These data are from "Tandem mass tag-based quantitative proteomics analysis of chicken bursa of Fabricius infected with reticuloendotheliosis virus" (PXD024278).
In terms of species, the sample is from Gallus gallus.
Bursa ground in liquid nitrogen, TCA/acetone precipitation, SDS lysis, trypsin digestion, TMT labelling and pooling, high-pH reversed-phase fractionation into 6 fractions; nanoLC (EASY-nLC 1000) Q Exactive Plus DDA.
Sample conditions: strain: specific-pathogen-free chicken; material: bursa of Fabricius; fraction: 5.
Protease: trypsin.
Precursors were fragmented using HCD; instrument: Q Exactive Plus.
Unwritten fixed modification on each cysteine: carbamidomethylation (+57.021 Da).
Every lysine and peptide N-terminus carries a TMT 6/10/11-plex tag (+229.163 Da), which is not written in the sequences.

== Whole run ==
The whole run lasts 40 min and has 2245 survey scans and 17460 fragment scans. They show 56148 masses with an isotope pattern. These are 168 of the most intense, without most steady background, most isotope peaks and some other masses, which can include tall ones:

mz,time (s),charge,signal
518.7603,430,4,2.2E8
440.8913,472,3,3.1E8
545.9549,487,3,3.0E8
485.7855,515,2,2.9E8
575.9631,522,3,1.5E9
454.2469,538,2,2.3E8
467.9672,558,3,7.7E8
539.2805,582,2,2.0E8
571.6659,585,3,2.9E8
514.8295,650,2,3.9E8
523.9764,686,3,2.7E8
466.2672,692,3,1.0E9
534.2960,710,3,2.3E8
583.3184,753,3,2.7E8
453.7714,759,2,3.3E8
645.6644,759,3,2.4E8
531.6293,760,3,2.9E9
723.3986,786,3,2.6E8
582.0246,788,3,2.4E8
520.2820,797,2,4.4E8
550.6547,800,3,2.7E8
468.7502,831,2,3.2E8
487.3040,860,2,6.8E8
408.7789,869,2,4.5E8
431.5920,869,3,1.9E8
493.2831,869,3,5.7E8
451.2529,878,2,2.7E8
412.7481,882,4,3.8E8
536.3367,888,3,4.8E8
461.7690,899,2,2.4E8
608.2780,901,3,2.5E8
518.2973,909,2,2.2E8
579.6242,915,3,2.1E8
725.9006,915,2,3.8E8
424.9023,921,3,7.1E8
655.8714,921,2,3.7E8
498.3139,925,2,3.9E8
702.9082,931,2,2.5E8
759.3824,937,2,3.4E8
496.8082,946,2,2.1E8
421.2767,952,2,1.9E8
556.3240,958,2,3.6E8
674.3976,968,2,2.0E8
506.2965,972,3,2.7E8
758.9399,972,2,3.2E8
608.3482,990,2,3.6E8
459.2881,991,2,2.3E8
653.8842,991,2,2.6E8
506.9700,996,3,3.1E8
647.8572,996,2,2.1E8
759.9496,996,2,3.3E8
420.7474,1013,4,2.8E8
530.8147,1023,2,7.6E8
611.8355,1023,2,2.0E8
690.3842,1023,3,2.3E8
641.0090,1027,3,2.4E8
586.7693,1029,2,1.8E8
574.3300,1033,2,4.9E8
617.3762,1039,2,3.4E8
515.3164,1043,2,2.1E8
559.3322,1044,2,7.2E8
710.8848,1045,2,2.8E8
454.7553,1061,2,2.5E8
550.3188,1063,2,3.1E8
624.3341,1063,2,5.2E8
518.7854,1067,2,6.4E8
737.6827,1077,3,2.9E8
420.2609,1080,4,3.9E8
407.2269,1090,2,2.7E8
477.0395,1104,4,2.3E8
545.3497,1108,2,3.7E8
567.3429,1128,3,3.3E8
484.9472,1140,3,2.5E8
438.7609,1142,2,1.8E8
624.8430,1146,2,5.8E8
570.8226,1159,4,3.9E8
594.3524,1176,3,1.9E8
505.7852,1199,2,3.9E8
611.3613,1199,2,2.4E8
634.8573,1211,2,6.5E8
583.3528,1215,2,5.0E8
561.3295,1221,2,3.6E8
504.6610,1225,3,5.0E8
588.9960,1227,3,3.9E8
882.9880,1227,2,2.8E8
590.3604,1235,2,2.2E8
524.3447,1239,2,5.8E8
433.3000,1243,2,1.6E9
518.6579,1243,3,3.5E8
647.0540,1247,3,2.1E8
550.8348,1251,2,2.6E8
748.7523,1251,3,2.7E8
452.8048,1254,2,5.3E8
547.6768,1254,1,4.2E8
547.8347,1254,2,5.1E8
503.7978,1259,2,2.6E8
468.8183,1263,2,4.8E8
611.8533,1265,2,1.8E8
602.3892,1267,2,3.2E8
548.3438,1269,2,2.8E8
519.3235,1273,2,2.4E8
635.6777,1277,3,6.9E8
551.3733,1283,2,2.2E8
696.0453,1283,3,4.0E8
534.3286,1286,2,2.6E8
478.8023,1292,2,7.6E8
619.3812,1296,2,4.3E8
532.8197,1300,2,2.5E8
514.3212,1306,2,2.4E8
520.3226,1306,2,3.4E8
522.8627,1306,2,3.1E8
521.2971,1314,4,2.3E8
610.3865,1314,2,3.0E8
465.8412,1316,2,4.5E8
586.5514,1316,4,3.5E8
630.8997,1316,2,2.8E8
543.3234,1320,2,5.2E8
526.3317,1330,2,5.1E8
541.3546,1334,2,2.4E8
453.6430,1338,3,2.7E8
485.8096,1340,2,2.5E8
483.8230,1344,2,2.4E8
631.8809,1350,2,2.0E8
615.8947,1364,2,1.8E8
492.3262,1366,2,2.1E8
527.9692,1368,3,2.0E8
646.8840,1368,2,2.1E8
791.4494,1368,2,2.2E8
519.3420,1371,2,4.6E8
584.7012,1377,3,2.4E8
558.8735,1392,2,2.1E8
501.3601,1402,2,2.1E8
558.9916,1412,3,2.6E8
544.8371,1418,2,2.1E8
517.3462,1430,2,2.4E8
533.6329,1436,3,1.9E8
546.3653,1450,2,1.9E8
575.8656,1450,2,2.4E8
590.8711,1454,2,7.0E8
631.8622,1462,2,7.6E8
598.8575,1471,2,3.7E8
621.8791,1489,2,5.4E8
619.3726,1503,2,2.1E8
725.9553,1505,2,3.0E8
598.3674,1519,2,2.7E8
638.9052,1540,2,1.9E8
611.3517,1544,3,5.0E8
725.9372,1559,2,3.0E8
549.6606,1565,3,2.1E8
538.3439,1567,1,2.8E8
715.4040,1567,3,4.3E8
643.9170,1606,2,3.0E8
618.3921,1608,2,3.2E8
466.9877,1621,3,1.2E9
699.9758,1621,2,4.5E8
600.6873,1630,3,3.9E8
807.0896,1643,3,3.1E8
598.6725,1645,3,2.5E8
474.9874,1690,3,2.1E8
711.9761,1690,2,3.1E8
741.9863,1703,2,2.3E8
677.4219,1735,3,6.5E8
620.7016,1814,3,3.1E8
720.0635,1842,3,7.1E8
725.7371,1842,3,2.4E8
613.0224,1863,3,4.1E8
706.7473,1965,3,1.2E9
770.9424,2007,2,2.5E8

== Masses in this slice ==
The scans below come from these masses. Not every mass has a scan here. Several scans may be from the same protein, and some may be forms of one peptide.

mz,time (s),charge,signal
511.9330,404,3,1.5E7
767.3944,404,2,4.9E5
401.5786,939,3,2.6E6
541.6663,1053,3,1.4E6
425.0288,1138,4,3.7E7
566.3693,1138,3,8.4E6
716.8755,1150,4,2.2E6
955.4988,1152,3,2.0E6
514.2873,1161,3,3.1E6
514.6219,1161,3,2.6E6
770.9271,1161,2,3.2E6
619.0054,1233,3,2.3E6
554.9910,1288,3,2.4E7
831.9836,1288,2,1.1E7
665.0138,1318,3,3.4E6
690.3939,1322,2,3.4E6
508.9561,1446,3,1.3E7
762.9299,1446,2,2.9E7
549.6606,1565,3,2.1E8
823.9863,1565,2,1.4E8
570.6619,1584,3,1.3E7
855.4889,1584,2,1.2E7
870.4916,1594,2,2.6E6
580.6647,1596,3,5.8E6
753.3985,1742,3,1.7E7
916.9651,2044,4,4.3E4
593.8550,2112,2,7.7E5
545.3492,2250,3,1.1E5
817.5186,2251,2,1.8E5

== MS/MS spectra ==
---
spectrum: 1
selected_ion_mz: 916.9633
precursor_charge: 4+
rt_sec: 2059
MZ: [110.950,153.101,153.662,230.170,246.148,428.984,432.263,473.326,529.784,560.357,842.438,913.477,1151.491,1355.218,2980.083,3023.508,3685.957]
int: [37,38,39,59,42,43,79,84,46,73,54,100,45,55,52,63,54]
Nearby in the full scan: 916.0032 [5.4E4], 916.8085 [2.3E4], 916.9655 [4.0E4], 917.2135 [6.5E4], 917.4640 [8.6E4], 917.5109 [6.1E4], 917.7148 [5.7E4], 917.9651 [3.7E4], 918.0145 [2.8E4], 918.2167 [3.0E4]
Proposed sequence: TTPPESAPQN(deam)GQSPMAALMSVADTLGNAHSPK 45%; alternatively TTPPESAPQNGQSPMAALMSVADTLGN(deam)AHSPK 10%
From: Interferon regulatory factor 2 binding protein like (C5H14orf4, A0A1D5NX91), if the peptide is right
Fragment assignments for the leading candidate: intact tag = 230.170 | b2 = 432.263 | y2 = 473.326 | y3 = 560.357 | b6 = 842.438 | b7 = 913.477

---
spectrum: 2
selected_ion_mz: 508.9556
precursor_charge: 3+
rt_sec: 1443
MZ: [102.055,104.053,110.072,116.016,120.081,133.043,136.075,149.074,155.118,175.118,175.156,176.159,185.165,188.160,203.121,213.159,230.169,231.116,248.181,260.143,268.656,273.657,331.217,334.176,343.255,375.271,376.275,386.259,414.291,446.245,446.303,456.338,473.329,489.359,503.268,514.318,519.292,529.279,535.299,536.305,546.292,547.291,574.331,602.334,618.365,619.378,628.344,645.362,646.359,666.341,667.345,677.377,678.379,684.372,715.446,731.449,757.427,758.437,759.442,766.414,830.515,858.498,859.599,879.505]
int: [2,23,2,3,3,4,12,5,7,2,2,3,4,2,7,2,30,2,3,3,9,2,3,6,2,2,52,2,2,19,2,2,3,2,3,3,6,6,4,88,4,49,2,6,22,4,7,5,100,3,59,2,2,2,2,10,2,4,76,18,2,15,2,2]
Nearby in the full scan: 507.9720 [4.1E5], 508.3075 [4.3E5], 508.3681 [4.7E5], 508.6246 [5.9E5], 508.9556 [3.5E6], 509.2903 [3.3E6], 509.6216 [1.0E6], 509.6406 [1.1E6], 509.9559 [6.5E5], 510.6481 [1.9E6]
Proposed sequence: TDTVLVMCK 99%
From: Calcyclin-binding protein (CACYBP, A0A8V0YGN9)
Fragment assignments: immonium M = 104.053 | immonium C(cam) = 133.043 | VL-CO internal = 185.165 | VM-CO internal = 203.121 | VL internal = 213.159 | intact tag = 230.169 | VM internal = 231.116 | y2-NH3^2 = 260.143 | y2^2 = 268.656 | b1 = 331.217 | y3^2 = 334.176 | y1 = 376.275 | b2 = 446.245 | a3 = 519.292 | b3-H2O = 529.279 | y2 = 536.305 | b3 = 547.291 | a4 = 618.365 | b4-H2O = 628.344 | b4 = 646.359 | y3 = 667.345 | a5 = 731.449 | b5 = 759.442 | y4 = 766.414 | y5 = 879.505

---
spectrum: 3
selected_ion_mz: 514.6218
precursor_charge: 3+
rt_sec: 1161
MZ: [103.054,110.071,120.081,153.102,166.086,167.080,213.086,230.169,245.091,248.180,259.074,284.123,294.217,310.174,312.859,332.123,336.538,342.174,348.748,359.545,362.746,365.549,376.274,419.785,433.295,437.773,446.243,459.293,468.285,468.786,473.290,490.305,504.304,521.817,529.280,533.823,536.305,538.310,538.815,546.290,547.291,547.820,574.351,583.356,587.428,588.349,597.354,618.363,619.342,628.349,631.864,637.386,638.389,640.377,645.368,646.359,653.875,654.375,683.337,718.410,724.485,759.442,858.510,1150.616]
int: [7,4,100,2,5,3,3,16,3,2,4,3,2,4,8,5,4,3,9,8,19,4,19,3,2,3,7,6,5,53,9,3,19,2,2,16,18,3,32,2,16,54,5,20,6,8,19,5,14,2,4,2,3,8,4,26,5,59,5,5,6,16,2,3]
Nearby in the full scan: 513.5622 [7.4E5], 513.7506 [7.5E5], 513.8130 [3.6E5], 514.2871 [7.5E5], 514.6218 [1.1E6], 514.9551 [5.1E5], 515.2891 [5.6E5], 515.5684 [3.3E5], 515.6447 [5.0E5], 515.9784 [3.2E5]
Proposed sequence: TDTVLVM(ox)CK via the M+1 peak 99%
From: Calcyclin-binding protein (CACYBP, A0A8V0YGN9)
Fragment assignments: intact tag = 230.169 | y3-CH4SO^2 = 310.174 | y3^2 = 342.174 | y1 = 376.274 | b2 = 446.243 | b3-H2O = 529.280 | y2 = 536.305 | b3 = 547.291 | a4 = 618.363 | y3-CH4SO = 619.342 | b4-H2O = 628.349 | b4 = 646.359 | y3 = 683.337 | y4-CH4SO = 718.410 | b5 = 759.442 | b6 = 858.510

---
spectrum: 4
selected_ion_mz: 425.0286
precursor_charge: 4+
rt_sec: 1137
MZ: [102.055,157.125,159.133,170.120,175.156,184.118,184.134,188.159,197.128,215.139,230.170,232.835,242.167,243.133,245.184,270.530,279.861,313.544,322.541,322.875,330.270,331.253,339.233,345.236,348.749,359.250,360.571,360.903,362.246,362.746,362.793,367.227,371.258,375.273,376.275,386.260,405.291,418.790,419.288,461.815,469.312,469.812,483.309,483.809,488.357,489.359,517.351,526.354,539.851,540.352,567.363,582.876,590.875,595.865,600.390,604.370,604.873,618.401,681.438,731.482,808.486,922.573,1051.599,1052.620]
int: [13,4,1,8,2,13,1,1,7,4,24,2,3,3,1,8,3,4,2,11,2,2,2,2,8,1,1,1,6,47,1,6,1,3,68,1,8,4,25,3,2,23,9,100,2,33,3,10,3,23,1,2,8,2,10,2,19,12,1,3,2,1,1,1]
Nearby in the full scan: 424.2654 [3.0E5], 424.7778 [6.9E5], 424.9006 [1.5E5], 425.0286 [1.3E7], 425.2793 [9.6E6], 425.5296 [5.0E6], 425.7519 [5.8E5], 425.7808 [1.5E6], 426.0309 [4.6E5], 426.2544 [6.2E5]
Proposed sequence: HKLELEIK 99%
From: Calcyclin-binding protein (CACYBP, A0A8V0YGN9)
Fragment assignments: immonium E = 102.055 | b1^2 = 184.118 | LE-CO internal = 215.139 | intact tag = 230.170 | b2^3 = 242.167 | LE internal = 243.133 | y2^2 = 245.184 | b3^3 = 279.861 | b4^3 = 322.875 | a1 = 339.233 | y1-NH3 = 359.250 | b5^3 = 360.571 | b5^3 M+1 = 360.903 | b2^2 = 362.746 | b1 = 367.227 | y1 = 376.275 | b3^2 = 419.288 | b4^2 = 483.809 | y2 = 489.359 | b5^2 = 540.352 | b6-H2O^2 = 595.865 | y3-H2O = 600.390 | b6^2 = 604.873 | y3 = 618.401 | y4 = 731.482

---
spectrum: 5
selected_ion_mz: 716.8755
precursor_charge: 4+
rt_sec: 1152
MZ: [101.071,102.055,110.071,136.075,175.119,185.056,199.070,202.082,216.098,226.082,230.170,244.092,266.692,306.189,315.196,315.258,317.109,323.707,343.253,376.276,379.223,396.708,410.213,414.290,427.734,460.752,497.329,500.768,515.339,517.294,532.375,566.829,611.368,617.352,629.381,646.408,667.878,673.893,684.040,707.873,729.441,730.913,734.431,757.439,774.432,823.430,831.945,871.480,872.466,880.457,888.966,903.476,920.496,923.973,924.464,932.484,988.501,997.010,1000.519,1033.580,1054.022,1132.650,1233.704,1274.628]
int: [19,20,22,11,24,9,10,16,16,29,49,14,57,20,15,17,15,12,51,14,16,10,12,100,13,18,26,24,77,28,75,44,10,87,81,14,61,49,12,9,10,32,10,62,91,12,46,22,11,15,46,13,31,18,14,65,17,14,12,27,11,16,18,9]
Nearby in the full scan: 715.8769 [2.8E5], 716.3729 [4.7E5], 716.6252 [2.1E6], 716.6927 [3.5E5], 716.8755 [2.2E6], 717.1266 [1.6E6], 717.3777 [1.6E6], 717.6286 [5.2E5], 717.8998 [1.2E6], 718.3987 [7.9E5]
Proposed sequence: IATNQNESNDSNLTVIGESDKR via the M+1 peak 99%
From: Poly [ADP-ribose] polymerase (PARP4, A0A8V0XGA9)
Fragment assignments: immonium Q = 101.071 | immonium E = 102.055 | y1 = 175.119 | SN internal = 202.082 | TN internal = 216.098 | NE-H2O internal = 226.082 | intact tag = 230.170 | NE internal = 244.092 | y2^2 = 266.692 | y3-H2O^2 = 315.196 | a1 = 315.258 | SND internal = 317.109 | b1 = 343.253 | b2 = 414.290 | y6^2 = 460.752 | b3-H2O = 497.329 | b3 = 515.339 | y7^2 = 517.294 | y2 = 532.375 | y8^2 = 566.829 | b4-H2O = 611.368 | y9^2 = 617.352 | b4 = 629.381 | y10^2 = 673.893 | a5 = 729.441 | y11^2 = 730.913 | y4 = 734.431 | b5 = 757.439 | y12^2 = 774.432 | y13-NH3^2 = 823.430 | y13^2 = 831.945 | b6 = 871.480 | y14-NH3^2 = 880.457 | y14^2 = 888.966 | y6-NH3 = 903.476 | y6 = 920.496 | y15-NH3^2 = 923.973 | y15^2 = 932.484 | y16^2 = 997.010 | b7 = 1000.519 | y7 = 1033.580 | y17^2 = 1054.022 | y8 = 1132.650 | y9 = 1233.704

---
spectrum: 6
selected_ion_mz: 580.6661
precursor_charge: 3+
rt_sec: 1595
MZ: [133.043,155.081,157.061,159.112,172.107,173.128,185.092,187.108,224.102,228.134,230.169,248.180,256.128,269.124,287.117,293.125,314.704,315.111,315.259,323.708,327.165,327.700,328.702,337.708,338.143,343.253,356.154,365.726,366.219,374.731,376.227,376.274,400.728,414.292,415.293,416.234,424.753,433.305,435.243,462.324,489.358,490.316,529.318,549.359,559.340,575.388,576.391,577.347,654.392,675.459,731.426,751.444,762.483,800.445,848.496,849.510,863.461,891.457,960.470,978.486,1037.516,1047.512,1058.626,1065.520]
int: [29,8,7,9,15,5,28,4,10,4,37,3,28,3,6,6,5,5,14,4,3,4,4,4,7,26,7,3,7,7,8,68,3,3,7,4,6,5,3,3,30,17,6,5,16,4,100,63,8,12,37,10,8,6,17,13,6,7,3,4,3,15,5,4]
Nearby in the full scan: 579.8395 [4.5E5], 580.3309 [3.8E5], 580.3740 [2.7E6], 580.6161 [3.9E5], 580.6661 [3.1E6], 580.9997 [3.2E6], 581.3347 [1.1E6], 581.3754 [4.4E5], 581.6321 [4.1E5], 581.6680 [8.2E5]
Proposed sequence: IFSPGCSSVSIK 99%
From: Poly [ADP-ribose] polymerase (PARP4, A0A8V0XGA9)
Fragment assignments: immonium C(cam) = 133.043 | PG internal = 155.081 | SV-CO internal = 159.112 | SP internal = 185.092 | SV internal = 187.108 | intact tag = 230.169 | PGC internal = 315.111 | a1 = 315.259 | b1 = 343.253 | y1 = 376.274 | a2 = 462.324 | y2 = 489.358 | b2 = 490.316 | a3 = 549.359 | b3-H2O = 559.340 | y3 = 576.391 | b3 = 577.347 | y4 = 675.459 | b5 = 731.426 | y5 = 762.483 | a6 = 863.461 | b6 = 891.457 | b7-H2O = 960.470 | b7 = 978.486 | b8-H2O = 1047.512 | b8 = 1065.520

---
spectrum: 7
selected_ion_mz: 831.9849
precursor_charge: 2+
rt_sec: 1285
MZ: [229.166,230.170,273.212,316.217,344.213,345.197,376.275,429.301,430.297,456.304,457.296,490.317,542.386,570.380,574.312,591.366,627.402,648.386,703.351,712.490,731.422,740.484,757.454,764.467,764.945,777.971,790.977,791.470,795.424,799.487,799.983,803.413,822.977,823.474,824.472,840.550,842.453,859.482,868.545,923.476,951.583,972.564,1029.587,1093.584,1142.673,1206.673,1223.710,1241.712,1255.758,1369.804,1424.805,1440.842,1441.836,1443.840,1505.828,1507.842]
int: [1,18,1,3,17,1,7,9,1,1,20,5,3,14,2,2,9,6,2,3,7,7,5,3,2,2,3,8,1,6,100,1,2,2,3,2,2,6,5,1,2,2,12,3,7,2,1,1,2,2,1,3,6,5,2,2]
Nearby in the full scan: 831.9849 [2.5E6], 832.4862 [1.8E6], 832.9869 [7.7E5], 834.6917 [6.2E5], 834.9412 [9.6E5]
Proposed sequence: NIIGLQM(ox)GTNK 99%
From: Transgelin (TAGLN, P19966) (or a close relative)
Fragment assignments: intact tag = 230.170 | a1 = 316.217 | b1 = 344.213 | y1 = 376.275 | a2 = 429.301 | b2 = 457.296 | y2 = 490.317 | a3 = 542.386 | b3 = 570.380 | y3 = 591.366 | b4 = 627.402 | y4 = 648.386 | a5 = 712.490 | y5-CH4SO = 731.422 | b5 = 740.484 | y5 = 795.424 | parent-CH4SO^2 = 799.983 | parent-H2O^2 = 822.977 | parent-NH3^2 = 823.474 | a6 = 840.550 | y6-CH4SO = 859.482 | b6 = 868.545 | y6 = 923.476 | b7-CH4SO = 951.583 | y7-CH4SO = 972.564 | y8-CH4SO = 1029.587 | y8 = 1093.584 | y9-CH4SO = 1142.673 | y9 = 1206.673 | y10-CH4SO = 1255.758

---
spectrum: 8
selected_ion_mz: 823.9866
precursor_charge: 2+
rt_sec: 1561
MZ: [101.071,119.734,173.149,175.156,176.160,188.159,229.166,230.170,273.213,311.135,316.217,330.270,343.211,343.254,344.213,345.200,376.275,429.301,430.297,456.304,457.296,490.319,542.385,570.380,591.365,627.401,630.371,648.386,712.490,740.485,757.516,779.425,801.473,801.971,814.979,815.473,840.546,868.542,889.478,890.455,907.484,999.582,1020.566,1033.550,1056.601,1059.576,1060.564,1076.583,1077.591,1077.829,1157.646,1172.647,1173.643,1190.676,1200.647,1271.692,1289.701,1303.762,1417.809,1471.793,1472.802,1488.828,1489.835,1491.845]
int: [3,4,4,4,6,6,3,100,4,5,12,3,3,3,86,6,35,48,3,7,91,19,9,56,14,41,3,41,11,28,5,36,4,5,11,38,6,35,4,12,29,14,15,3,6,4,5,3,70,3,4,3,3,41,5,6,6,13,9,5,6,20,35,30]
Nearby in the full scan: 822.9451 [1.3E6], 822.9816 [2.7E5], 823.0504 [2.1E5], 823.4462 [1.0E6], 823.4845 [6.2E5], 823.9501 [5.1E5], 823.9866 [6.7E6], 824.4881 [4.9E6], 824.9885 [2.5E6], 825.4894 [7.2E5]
Compared with scan 7, the neutral mass is about 16.00 Da lighter. Shared peaks include scan 7's b3, b4, b5, b6, y1, y2, y3 and y4. Moved by the same mass: that scan's y5 to 779.425, y6 to 907.484, y8 to 1077.591, y9 to 1190.676.
Proposed sequence: NIIGLQMGTNK 99%
From: Transgelin (TAGLN, P19966) (or a close relative)
Fragment assignments: immonium Q = 101.071 | intact tag = 230.170 | a1 = 316.217 | b1 = 344.213 | y1 = 376.275 | a2 = 429.301 | b2 = 457.296 | y2 = 490.319 | a3 = 542.385 | b3 = 570.380 | y3 = 591.365 | b4 = 627.401 | y4-H2O = 630.371 | y4 = 648.386 | a5 = 712.490 | b5 = 740.485 | y5 = 779.425 | parent-H2O^2 = 814.979 | parent-NH3^2 = 815.473 | a6 = 840.546 | b6 = 868.542 | y6-H2O = 889.478 | y6-NH3 = 890.455 | y6 = 907.484 | b7 = 999.582 | y7 = 1020.566 | b8 = 1056.601 | y8-H2O = 1059.576 | y8-NH3 = 1060.564 | y8 = 1077.591 | b9 = 1157.646 | y9-NH3 = 1173.643 | y9 = 1190.676 | b10 = 1271.692 | y10 = 1303.762

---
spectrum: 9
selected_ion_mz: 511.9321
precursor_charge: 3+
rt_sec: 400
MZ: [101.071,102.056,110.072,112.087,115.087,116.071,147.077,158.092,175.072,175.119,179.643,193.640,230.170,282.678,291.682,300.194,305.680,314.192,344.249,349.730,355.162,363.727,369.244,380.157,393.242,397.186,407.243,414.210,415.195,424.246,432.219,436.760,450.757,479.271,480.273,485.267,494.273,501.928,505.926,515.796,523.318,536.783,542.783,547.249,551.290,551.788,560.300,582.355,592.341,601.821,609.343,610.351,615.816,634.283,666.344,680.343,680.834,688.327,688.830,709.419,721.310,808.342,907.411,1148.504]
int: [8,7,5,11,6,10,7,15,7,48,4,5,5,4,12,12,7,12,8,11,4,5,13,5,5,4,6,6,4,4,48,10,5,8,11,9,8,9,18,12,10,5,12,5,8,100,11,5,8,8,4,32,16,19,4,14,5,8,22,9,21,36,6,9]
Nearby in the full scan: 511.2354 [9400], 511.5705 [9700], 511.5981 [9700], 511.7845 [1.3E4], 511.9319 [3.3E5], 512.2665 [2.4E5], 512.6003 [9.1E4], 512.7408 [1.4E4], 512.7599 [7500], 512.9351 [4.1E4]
Proposed sequence: RPGSVSSSDQER 99%
From: Interferon regulatory factor 2 binding protein like (C5H14orf4, A0A1D5NX91)
Fragment assignments: immonium Q = 101.071 | immonium E = 102.056 | immonium R-NH3 = 112.087 | SS-CO internal = 147.077 | y1-NH3 = 158.092 | SS internal = 175.072 | y1 = 175.119 | b1^2 = 193.640 | intact tag = 230.170 | b4-NH3^2 = 305.680 | b4^2 = 314.192 | b5^2 = 363.727 | b6^2 = 407.243 | y3-H2O = 414.210 | y3-NH3 = 415.195 | y3 = 432.219 | b7^2 = 450.757 | b8-H2O^2 = 485.267 | b8^2 = 494.273 | parent-H2O^3 = 505.926 | b3-NH3 = 523.318 | b9-H2O^2 = 542.783 | y4 = 547.249 | b9^2 = 551.788 | b4-NH3 = 610.351 | b10^2 = 615.816 | y5 = 634.283 | b11^2 = 680.343 | b5-NH3 = 709.419 | y6 = 721.310 | y7 = 808.342 | y8 = 907.411 | y11 = 1148.504

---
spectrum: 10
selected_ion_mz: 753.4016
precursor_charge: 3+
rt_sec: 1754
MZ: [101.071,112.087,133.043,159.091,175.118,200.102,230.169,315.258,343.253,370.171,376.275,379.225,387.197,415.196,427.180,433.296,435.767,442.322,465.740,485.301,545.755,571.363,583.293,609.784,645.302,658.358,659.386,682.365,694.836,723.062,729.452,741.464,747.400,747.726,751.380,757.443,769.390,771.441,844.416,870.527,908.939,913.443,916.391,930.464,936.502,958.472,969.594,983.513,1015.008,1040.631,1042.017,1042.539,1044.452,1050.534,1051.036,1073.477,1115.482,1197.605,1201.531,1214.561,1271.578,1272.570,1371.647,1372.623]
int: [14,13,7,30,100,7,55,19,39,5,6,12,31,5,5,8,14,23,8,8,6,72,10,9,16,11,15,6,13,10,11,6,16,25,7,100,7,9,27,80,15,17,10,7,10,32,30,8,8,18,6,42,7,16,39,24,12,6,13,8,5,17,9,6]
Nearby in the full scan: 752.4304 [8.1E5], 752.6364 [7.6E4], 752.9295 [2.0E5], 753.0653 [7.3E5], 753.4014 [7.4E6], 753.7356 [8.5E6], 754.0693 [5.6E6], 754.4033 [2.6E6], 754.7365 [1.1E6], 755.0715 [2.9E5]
Proposed sequence: LVEWIVAQCGSSVGRPDR 99%
From: Transgelin (TAGLN, P19966)
Fragment assignments: immonium Q = 101.071 | immonium R-NH3 = 112.087 | immonium C(cam) = 133.043 | immonium W = 159.091 | y1 = 175.118 | AQ internal = 200.102 | intact tag = 230.169 | a1 = 315.258 | b1 = 343.253 | y3-NH3 = 370.171 | y3 = 387.197 | VEW internal = 415.196 | b2 = 442.322 | y9^2 = 465.740 | y10^2 = 545.755 | b3 = 571.363 | y5-NH3 = 583.293 | y11^2 = 609.784 | y12^2 = 645.302 | y6-NH3 = 682.365 | y13^2 = 694.836 | a4 = 729.452 | parent-H2O^3 = 747.400 | parent-NH3^3 = 747.726 | y14^2 = 751.380 | b4 = 757.443 | y7-NH3 = 769.390 | y15^2 = 844.416 | b5 = 870.527 | y16^2 = 908.939 | y9-NH3 = 913.443 | y9 = 930.464 | b15^2 = 936.502 | y17^2 = 958.472 | b6 = 969.594 | b7 = 1040.631 | b17^2 = 1042.539 | y10-NH3 = 1073.477 | y11-NH3 = 1201.531 | y12-H2O = 1271.578 | y12-NH3 = 1272.570 | y13-NH3 = 1371.647

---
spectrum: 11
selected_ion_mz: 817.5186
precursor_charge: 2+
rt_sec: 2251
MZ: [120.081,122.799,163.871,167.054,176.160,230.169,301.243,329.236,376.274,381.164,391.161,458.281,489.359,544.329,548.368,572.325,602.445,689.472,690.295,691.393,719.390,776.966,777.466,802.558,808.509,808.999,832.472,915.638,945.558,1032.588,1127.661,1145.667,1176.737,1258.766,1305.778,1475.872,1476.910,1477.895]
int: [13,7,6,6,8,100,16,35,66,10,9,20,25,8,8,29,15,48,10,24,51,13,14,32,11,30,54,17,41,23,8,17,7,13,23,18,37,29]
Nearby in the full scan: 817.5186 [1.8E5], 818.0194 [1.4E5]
Proposed sequence: VENFIISLIK 99%
From: Inositol-1-monophosphatase (IMPA1, A0A8V0XJA5)
Fragment assignments: immonium F = 120.081 | intact tag = 230.169 | a1 = 301.243 | b1 = 329.236 | y1 = 376.274 | ENF internal = 391.161 | b2 = 458.281 | y2 = 489.359 | a3 = 544.329 | b3 = 572.325 | y3 = 602.445 | y4 = 689.472 | a4 = 691.393 | b4 = 719.390 | y5 = 802.558 | parent-H2O^2 = 808.509 | parent-NH3^2 = 808.999 | b5 = 832.472 | y6 = 915.638 | b6 = 945.558 | b7 = 1032.588 | b8-H2O = 1127.661 | b8 = 1145.667 | y8 = 1176.737 | b9 = 1258.766 | y9 = 1305.778

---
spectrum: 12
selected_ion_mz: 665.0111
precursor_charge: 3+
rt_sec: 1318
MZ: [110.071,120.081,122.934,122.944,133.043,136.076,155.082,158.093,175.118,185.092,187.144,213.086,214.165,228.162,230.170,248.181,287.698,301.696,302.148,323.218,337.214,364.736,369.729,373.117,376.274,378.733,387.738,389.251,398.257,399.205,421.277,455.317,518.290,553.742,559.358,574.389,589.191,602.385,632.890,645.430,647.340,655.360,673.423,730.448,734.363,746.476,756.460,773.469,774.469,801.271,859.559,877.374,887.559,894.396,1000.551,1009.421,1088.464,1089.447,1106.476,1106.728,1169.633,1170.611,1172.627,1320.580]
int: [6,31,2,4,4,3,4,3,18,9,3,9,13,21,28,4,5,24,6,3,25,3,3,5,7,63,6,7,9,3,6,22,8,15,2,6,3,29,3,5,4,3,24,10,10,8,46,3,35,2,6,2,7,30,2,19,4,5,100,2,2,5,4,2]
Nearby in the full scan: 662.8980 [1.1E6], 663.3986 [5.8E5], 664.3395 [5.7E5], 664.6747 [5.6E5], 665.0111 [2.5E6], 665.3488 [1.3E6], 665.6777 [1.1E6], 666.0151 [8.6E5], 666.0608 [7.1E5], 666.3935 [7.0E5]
Proposed sequence: no confident match

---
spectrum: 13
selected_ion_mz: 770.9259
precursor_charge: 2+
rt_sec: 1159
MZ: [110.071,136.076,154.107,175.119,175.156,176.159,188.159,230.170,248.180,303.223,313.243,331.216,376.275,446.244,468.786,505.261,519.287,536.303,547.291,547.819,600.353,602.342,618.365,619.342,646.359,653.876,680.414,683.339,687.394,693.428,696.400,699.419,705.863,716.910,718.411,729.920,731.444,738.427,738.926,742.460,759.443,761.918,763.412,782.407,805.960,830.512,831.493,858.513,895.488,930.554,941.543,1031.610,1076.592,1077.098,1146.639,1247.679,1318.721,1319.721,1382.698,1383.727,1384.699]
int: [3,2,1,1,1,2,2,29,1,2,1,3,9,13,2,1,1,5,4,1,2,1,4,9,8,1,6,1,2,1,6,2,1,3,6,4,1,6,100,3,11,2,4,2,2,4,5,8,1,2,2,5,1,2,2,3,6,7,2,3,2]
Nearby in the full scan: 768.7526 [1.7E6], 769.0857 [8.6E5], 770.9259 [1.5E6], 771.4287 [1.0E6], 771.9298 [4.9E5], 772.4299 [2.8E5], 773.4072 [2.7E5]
Compared with scan 2, the neutral mass is about 15.99 Da heavier. Recurring here: that scan's b1, b2, b3, b4, b5, y1 and y2. Shifted by that mass: that scan's y3 to 683.339, y4 to 782.407, y5 to 895.488.
Proposed sequence: TDTVLVM(ox)CK 99%
From: Calcyclin-binding protein (CACYBP, A0A8V0YGN9)
Fragment assignments: intact tag = 230.170 | a1 = 303.223 | b1 = 331.216 | y1 = 376.275 | b2 = 446.244 | y2 = 536.303 | b3 = 547.291 | a4 = 618.365 | y3-CH4SO = 619.342 | b4 = 646.359 | y3 = 683.339 | y4-CH4SO = 718.411 | a5 = 731.444 | parent-CH4SO^2 = 738.926 | b5 = 759.443 | parent-H2O^2 = 761.918 | y4 = 782.407 | a6 = 830.512 | y5-CH4SO = 831.493 | b6 = 858.513 | y5 = 895.488 | b7-CH4SO = 941.543 | y7-CH4SO = 1031.610 | y8-CH4SO = 1146.639

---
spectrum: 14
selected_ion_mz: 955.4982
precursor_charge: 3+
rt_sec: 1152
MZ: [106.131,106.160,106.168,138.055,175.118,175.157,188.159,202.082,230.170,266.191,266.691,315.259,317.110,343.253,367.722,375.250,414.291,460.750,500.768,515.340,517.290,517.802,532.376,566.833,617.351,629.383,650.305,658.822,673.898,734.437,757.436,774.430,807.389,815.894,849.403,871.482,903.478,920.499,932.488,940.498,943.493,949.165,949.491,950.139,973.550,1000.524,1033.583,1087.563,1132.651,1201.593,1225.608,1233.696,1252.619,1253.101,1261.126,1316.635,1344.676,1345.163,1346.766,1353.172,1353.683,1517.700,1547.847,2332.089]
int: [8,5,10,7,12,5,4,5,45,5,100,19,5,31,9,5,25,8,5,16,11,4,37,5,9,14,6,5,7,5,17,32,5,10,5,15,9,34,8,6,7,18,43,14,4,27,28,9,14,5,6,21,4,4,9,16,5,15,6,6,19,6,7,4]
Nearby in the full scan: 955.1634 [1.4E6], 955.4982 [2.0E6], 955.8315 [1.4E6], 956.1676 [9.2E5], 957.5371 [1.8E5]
Proposed sequence: IATNQNESNDSNLTVIGESDKR via the M+1 peak 99%
From: Poly [ADP-ribose] polymerase (PARP4, A0A8V0XGA9)
Fragment assignments: y1 = 175.118 | SN internal = 202.082 | intact tag = 230.170 | y2^2 = 266.691 | a1 = 315.259 | SND internal = 317.110 | b1 = 343.253 | y4^2 = 367.722 | b2 = 414.291 | y6^2 = 460.750 | b3 = 515.340 | y7^2 = 517.290 | y2 = 532.376 | y8^2 = 566.833 | y9^2 = 617.351 | b4 = 629.383 | y10^2 = 673.898 | y4 = 734.437 | b5 = 757.436 | y12^2 = 774.430 | b6 = 871.482 | y6-NH3 = 903.478 | y6 = 920.499 | y15^2 = 932.488 | parent-H2O^3 = 949.165 | parent-NH3^3 = 949.491 | b7 = 1000.524 | y7 = 1033.583 | b8 = 1087.563 | y8 = 1132.651 | b9 = 1201.593 | y20^2 = 1225.608 | y9 = 1233.696 | y21-NH3^2 = 1252.619 | y21^2 = 1261.126 | b10 = 1316.635 | b21^2 = 1345.163 | y10 = 1346.766 | b12 = 1517.700 | y12 = 1547.847 | b20 = 2332.089

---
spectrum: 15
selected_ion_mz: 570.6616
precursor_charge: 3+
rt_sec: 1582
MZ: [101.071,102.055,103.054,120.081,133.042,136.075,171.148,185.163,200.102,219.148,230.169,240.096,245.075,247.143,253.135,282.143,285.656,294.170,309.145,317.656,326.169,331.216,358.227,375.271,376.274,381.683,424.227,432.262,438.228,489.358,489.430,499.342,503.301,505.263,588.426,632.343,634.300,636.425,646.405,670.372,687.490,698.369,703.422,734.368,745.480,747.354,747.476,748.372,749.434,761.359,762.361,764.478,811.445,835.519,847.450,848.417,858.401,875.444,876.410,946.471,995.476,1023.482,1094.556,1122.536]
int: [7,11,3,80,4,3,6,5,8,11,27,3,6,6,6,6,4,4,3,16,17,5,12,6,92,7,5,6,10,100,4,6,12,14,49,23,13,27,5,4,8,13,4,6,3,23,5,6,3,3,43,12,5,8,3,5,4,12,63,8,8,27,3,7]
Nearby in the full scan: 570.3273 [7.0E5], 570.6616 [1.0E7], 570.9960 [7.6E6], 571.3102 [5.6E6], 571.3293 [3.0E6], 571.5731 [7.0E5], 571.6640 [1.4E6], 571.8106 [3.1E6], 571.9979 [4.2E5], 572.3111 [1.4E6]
Proposed sequence: QM(ox)EQIAQFLK 99%
From: Transgelin (TAGLN, P19966)
Fragment assignments: immonium Q = 101.071 | immonium E = 102.055 | immonium F = 120.081 | AQ internal = 200.102 | intact tag = 230.169 | b1 = 358.227 | y1 = 376.274 | y2 = 489.358 | b2 = 505.263 | b3 = 634.300 | y3 = 636.425 | a4 = 734.368 | b4 = 762.361 | y4 = 764.478 | b5-CH4SO = 811.445 | y5 = 835.519 | a5 = 847.450 | b5 = 875.444

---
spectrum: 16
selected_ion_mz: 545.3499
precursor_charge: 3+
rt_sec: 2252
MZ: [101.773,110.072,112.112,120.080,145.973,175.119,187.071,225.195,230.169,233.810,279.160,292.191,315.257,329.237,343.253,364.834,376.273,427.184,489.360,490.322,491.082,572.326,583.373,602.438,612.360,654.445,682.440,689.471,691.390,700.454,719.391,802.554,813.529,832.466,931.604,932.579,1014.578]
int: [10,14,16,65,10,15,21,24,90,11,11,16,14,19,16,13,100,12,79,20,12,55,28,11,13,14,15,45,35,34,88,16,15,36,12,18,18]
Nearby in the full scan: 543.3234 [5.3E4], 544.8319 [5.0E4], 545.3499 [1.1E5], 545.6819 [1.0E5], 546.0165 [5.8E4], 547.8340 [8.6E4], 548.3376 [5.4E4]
The same neutral mass as scan 11, in a different charge state and at about the same time. Shared peaks include scan 11's b3, b4, b5, y1, y2, y3, y4 and y5.
Proposed sequence: VENFIISLIK 99%
From: Inositol-1-monophosphatase (IMPA1, A0A8V0XJA5)
Fragment assignments: immonium F = 120.080 | intact tag = 230.169 | b1 = 329.237 | y1 = 376.273 | y2 = 489.360 | b3 = 572.326 | y3 = 602.438 | y4 = 689.471 | a4 = 691.390 | b4 = 719.391 | y5 = 802.554 | b5 = 832.466 | b7-H2O = 1014.578

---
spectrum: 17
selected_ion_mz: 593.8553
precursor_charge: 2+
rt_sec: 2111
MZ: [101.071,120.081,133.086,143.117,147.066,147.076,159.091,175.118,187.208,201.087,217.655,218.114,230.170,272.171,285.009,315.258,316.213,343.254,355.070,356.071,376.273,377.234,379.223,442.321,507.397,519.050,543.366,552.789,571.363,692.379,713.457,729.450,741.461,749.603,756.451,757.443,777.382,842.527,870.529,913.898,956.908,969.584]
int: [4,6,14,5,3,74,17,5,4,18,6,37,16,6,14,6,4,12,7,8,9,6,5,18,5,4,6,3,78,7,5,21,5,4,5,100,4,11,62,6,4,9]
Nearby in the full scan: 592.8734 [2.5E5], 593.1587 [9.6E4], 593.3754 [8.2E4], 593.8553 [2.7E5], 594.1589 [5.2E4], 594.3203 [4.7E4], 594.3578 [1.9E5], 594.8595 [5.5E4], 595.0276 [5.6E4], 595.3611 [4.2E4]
Compared with scan 10, this peptide measures about 1071.49 Da lighter. Recurring here: scan 10's b1, b2, b3, b4, b5 and b6.
Proposed sequence: LVEWIVAQ 99%
From: Transgelin (TAGLN, P19966)
Fragment assignments: immonium Q = 101.071 | y1 = 147.076 | immonium W = 159.091 | y2-NH3 = 201.087 | y2 = 218.114 | intact tag = 230.170 | a1 = 315.258 | b1 = 343.254 | b2 = 442.321 | a3 = 543.366 | b3 = 571.363 | a4 = 729.450 | b4 = 757.443 | a5 = 842.527 | b5 = 870.529 | b6 = 969.584

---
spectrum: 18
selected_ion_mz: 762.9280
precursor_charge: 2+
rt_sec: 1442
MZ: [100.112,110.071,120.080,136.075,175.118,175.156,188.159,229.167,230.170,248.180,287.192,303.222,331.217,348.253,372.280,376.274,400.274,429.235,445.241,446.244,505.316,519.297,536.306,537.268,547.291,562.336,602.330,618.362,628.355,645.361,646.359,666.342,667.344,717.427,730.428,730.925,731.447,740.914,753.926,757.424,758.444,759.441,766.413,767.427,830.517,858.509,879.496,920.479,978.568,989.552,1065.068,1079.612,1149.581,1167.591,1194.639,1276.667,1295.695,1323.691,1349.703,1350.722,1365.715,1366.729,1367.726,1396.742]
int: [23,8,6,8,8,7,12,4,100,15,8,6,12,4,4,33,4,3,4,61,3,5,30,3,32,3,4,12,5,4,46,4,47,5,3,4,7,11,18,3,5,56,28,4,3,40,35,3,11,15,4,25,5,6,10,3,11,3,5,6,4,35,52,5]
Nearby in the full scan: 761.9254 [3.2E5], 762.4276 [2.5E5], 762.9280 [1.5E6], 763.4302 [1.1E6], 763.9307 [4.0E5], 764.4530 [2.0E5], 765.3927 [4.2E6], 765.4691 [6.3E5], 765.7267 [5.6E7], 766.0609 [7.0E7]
Same neutral mass as scan 2, at another charge and at about the same time. Shared peaks include scan 2's b3, b4, b5, y1, y2, y3, y4 and y5.
Proposed sequence: TDTVLVMCK 99%
From: Calcyclin-binding protein (CACYBP, A0A8V0YGN9)
Fragment assignments: intact tag = 230.170 | a1 = 303.222 | b1 = 331.217 | y1 = 376.274 | DTVL internal = 429.235 | b2 = 446.244 | a3 = 519.297 | y2 = 536.306 | b3 = 547.291 | a4 = 618.362 | b4-H2O = 628.355 | b4 = 646.359 | y3 = 667.344 | a5 = 731.447 | parent-H2O^2 = 753.926 | b5 = 759.441 | y4 = 766.413 | a6 = 830.517 | b6 = 858.509 | y5 = 879.496 | y6 = 978.568 | b7 = 989.552 | y7 = 1079.612 | b8 = 1149.581 | y8 = 1194.639

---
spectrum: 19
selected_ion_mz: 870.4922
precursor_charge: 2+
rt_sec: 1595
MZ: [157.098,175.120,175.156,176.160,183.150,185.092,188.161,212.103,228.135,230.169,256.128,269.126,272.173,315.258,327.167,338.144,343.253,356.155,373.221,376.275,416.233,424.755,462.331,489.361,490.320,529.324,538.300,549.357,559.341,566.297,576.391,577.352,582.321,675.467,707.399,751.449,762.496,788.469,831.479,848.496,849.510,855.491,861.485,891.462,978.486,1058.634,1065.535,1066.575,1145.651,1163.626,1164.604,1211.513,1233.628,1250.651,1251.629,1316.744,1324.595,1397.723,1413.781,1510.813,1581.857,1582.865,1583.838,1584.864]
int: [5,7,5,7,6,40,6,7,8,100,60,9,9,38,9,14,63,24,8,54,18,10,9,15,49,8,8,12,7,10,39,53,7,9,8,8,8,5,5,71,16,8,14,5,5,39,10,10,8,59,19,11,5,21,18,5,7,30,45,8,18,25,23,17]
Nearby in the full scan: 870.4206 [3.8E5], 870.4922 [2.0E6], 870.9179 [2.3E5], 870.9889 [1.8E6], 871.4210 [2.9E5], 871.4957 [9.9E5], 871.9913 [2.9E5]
The same neutral mass as scan 6, at another charge and at about the same time. Recurring here: that scan's b6, b7, b8, y1, y2, y3, y4 and y5.
Proposed sequence: IFSPGCSSVSIK 99%
From: Poly [ADP-ribose] polymerase (PARP4, A0A8V0XGA9)
Fragment assignments: SP-CO internal = 157.098 | SP internal = 185.092 | intact tag = 230.169 | a1 = 315.258 | b1 = 343.253 | y1 = 376.275 | a2 = 462.331 | y2 = 489.361 | b2 = 490.320 | a3 = 549.357 | b3-H2O = 559.341 | y3 = 576.391 | b3 = 577.352 | y9^2 = 582.321 | y4 = 675.467 | y5 = 762.496 | y6 = 849.510 | parent-H2O^2 = 861.485 | b6 = 891.462 | b7 = 978.486 | b8 = 1065.535 | y8 = 1066.575 | y9 = 1163.626 | b9 = 1164.604 | b10-H2O = 1233.628 | y10 = 1250.651 | b10 = 1251.629 | y11 = 1397.723

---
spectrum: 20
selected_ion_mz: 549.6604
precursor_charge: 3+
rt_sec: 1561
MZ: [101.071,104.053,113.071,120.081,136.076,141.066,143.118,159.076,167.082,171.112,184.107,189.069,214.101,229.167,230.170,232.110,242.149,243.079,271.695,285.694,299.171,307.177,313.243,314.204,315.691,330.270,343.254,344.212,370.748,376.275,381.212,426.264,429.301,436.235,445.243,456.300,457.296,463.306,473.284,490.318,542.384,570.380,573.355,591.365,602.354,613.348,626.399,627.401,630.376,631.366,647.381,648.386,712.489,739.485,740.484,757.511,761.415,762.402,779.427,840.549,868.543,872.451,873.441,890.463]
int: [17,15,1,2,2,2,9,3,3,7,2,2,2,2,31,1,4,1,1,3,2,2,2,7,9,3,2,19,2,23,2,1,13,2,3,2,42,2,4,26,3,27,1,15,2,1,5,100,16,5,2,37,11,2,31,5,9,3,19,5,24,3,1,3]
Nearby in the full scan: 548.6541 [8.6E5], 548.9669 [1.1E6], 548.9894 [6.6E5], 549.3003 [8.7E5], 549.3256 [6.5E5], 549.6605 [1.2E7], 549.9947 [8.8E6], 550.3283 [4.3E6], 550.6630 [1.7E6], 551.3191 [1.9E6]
Same neutral mass as scan 8, in a different charge state and at about the same time. Recurring here: scan 8's b4, b5, b6, y1, y2, y3, y4 and y5.
Proposed sequence: NIIGLQMGTNK 99%
From: Transgelin (TAGLN, P19966) (or a close relative)
Fragment assignments: immonium Q = 101.071 | immonium M = 104.053 | GT-H2O internal = 141.066 | IG-CO internal = 143.118 | GT internal = 159.076 | IG internal = 171.112 | MG internal = 189.069 | intact tag = 230.170 | LQ internal = 242.149 | GLQ internal = 299.171 | y4-H2O^2 = 315.691 | b1 = 344.212 | y1 = 376.275 | y5-H2O^2 = 381.212 | a2 = 429.301 | y6-H2O^2 = 445.243 | b2 = 457.296 | y2 = 490.318 | a3 = 542.384 | b3 = 570.380 | y3-H2O = 573.355 | y3 = 591.365 | b4 = 627.401 | y4-H2O = 630.376 | y4-NH3 = 631.366 | y4 = 648.386 | a5 = 712.489 | b5 = 740.484 | y5-H2O = 761.415 | y5-NH3 = 762.402 | y5 = 779.427 | a6 = 840.549 | b6 = 868.543 | y6-NH3 = 890.463

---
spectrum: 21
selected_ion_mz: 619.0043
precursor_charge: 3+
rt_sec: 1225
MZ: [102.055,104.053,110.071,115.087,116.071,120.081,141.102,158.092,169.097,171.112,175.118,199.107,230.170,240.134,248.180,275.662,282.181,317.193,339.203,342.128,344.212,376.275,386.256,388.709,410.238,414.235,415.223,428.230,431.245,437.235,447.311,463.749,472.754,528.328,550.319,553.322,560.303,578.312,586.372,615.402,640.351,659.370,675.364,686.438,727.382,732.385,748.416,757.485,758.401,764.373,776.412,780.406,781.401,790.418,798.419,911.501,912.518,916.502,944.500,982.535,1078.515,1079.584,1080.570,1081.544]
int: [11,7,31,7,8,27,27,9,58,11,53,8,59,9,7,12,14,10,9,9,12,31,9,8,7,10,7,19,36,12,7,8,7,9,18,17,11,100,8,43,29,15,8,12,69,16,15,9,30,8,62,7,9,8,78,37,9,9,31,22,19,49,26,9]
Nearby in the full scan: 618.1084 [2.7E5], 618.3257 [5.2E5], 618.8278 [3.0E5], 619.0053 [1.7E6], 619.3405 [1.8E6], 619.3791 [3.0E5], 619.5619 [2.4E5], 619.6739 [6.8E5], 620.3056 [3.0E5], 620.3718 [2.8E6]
Proposed sequence: NSFPTPALASSGAHLR 99%
From: Poly [ADP-ribose] polymerase (PARP4, A0A8V0XGA9)
Fragment assignments: immonium H = 110.071 | immonium F = 120.081 | PA-CO internal = 141.102 | y1-NH3 = 158.092 | PA internal = 169.097 | PT-CO internal = 171.112 | y1 = 175.118 | PT internal = 199.107 | intact tag = 230.170 | PAL internal = 282.181 | b1 = 344.212 | b2 = 431.245 | a3 = 550.319 | y5 = 553.322 | b3-H2O = 560.303 | b3 = 578.312 | y6 = 640.351 | b4 = 675.364 | y7 = 727.382 | a5 = 748.416 | b5-H2O = 758.401 | b5 = 776.412 | y8-H2O = 780.406 | y8 = 798.419 | y9 = 911.501 | a7 = 916.502 | b7 = 944.500 | y10 = 982.535 | y11 = 1079.584

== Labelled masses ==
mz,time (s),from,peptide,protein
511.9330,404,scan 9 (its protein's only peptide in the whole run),RPGSVSSSDQER,C5H14orf4 (rests on one peptide)
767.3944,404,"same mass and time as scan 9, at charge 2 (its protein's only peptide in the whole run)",RPGSVSSSDQER,C5H14orf4 (rests on one peptide)
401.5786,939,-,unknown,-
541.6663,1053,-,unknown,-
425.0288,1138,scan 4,HKLELEIK,CACYBP
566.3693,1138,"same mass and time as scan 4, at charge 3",HKLELEIK,CACYBP
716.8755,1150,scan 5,IATNQNESNDSNLTVIGESDKR via the M+1 peak,PARP4
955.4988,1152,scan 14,IATNQNESNDSNLTVIGESDKR via the M+1 peak,PARP4
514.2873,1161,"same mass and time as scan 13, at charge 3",TDTVLVM(ox)CK,CACYBP
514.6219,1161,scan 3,TDTVLVM(ox)CK via the M+1 peak,CACYBP
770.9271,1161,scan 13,TDTVLVM(ox)CK,CACYBP
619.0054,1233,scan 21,NSFPTPALASSGAHLR,PARP4
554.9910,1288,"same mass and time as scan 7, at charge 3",NIIGLQM(ox)GTNK,TAGLN (or a close relative)
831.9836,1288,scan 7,NIIGLQM(ox)GTNK,TAGLN (or a close relative)
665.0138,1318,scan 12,unknown,-
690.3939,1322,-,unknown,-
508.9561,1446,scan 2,TDTVLVMCK,CACYBP
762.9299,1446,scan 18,TDTVLVMCK,CACYBP
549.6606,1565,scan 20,NIIGLQMGTNK,TAGLN (or a close relative)
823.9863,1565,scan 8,NIIGLQMGTNK,TAGLN (or a close relative)
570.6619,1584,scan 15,QM(ox)EQIAQFLK,TAGLN
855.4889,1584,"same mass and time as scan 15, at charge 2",QM(ox)EQIAQFLK,TAGLN
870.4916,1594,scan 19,IFSPGCSSVSIK,PARP4
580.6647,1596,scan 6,IFSPGCSSVSIK,PARP4
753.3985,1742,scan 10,LVEWIVAQCGSSVGRPDR,TAGLN
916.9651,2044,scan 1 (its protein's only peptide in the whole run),TTPPESAPQN(deam)GQSPMAALMSVADTLGNAHSPK (only a guess),"C5H14orf4, if the peptide is right (rests on one peptide)"
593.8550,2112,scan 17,LVEWIVAQ,TAGLN
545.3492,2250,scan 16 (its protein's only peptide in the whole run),VENFIISLIK,IMPA1 (rests on one peptide)
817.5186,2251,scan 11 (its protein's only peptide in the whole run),VENFIISLIK,IMPA1 (rests on one peptide)

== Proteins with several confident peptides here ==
- Scans 2, 3, 4, 13 and 18: 2 peptides of Calcyclin-binding protein (CACYBP, A0A8V0YGN9). These scans cover residues 82-89 and 186-194 of its 267 residues.
- Scans 5, 6, 14, 19 and 21: 3 peptides of Poly [ADP-ribose] polymerase (PARP4, A0A8V0XGA9). These scans cover residues 119-140, 1063-1074 and 1344-1359 of its 1614 residues.
- Scans 7, 8, 10, 15, 17 and 20: 4 peptides of Transgelin (TAGLN, P19966). These scans cover residues 30-47, 90-99 and 173-183 of its 200 residues. 1 of the peptides could also come from a close relative.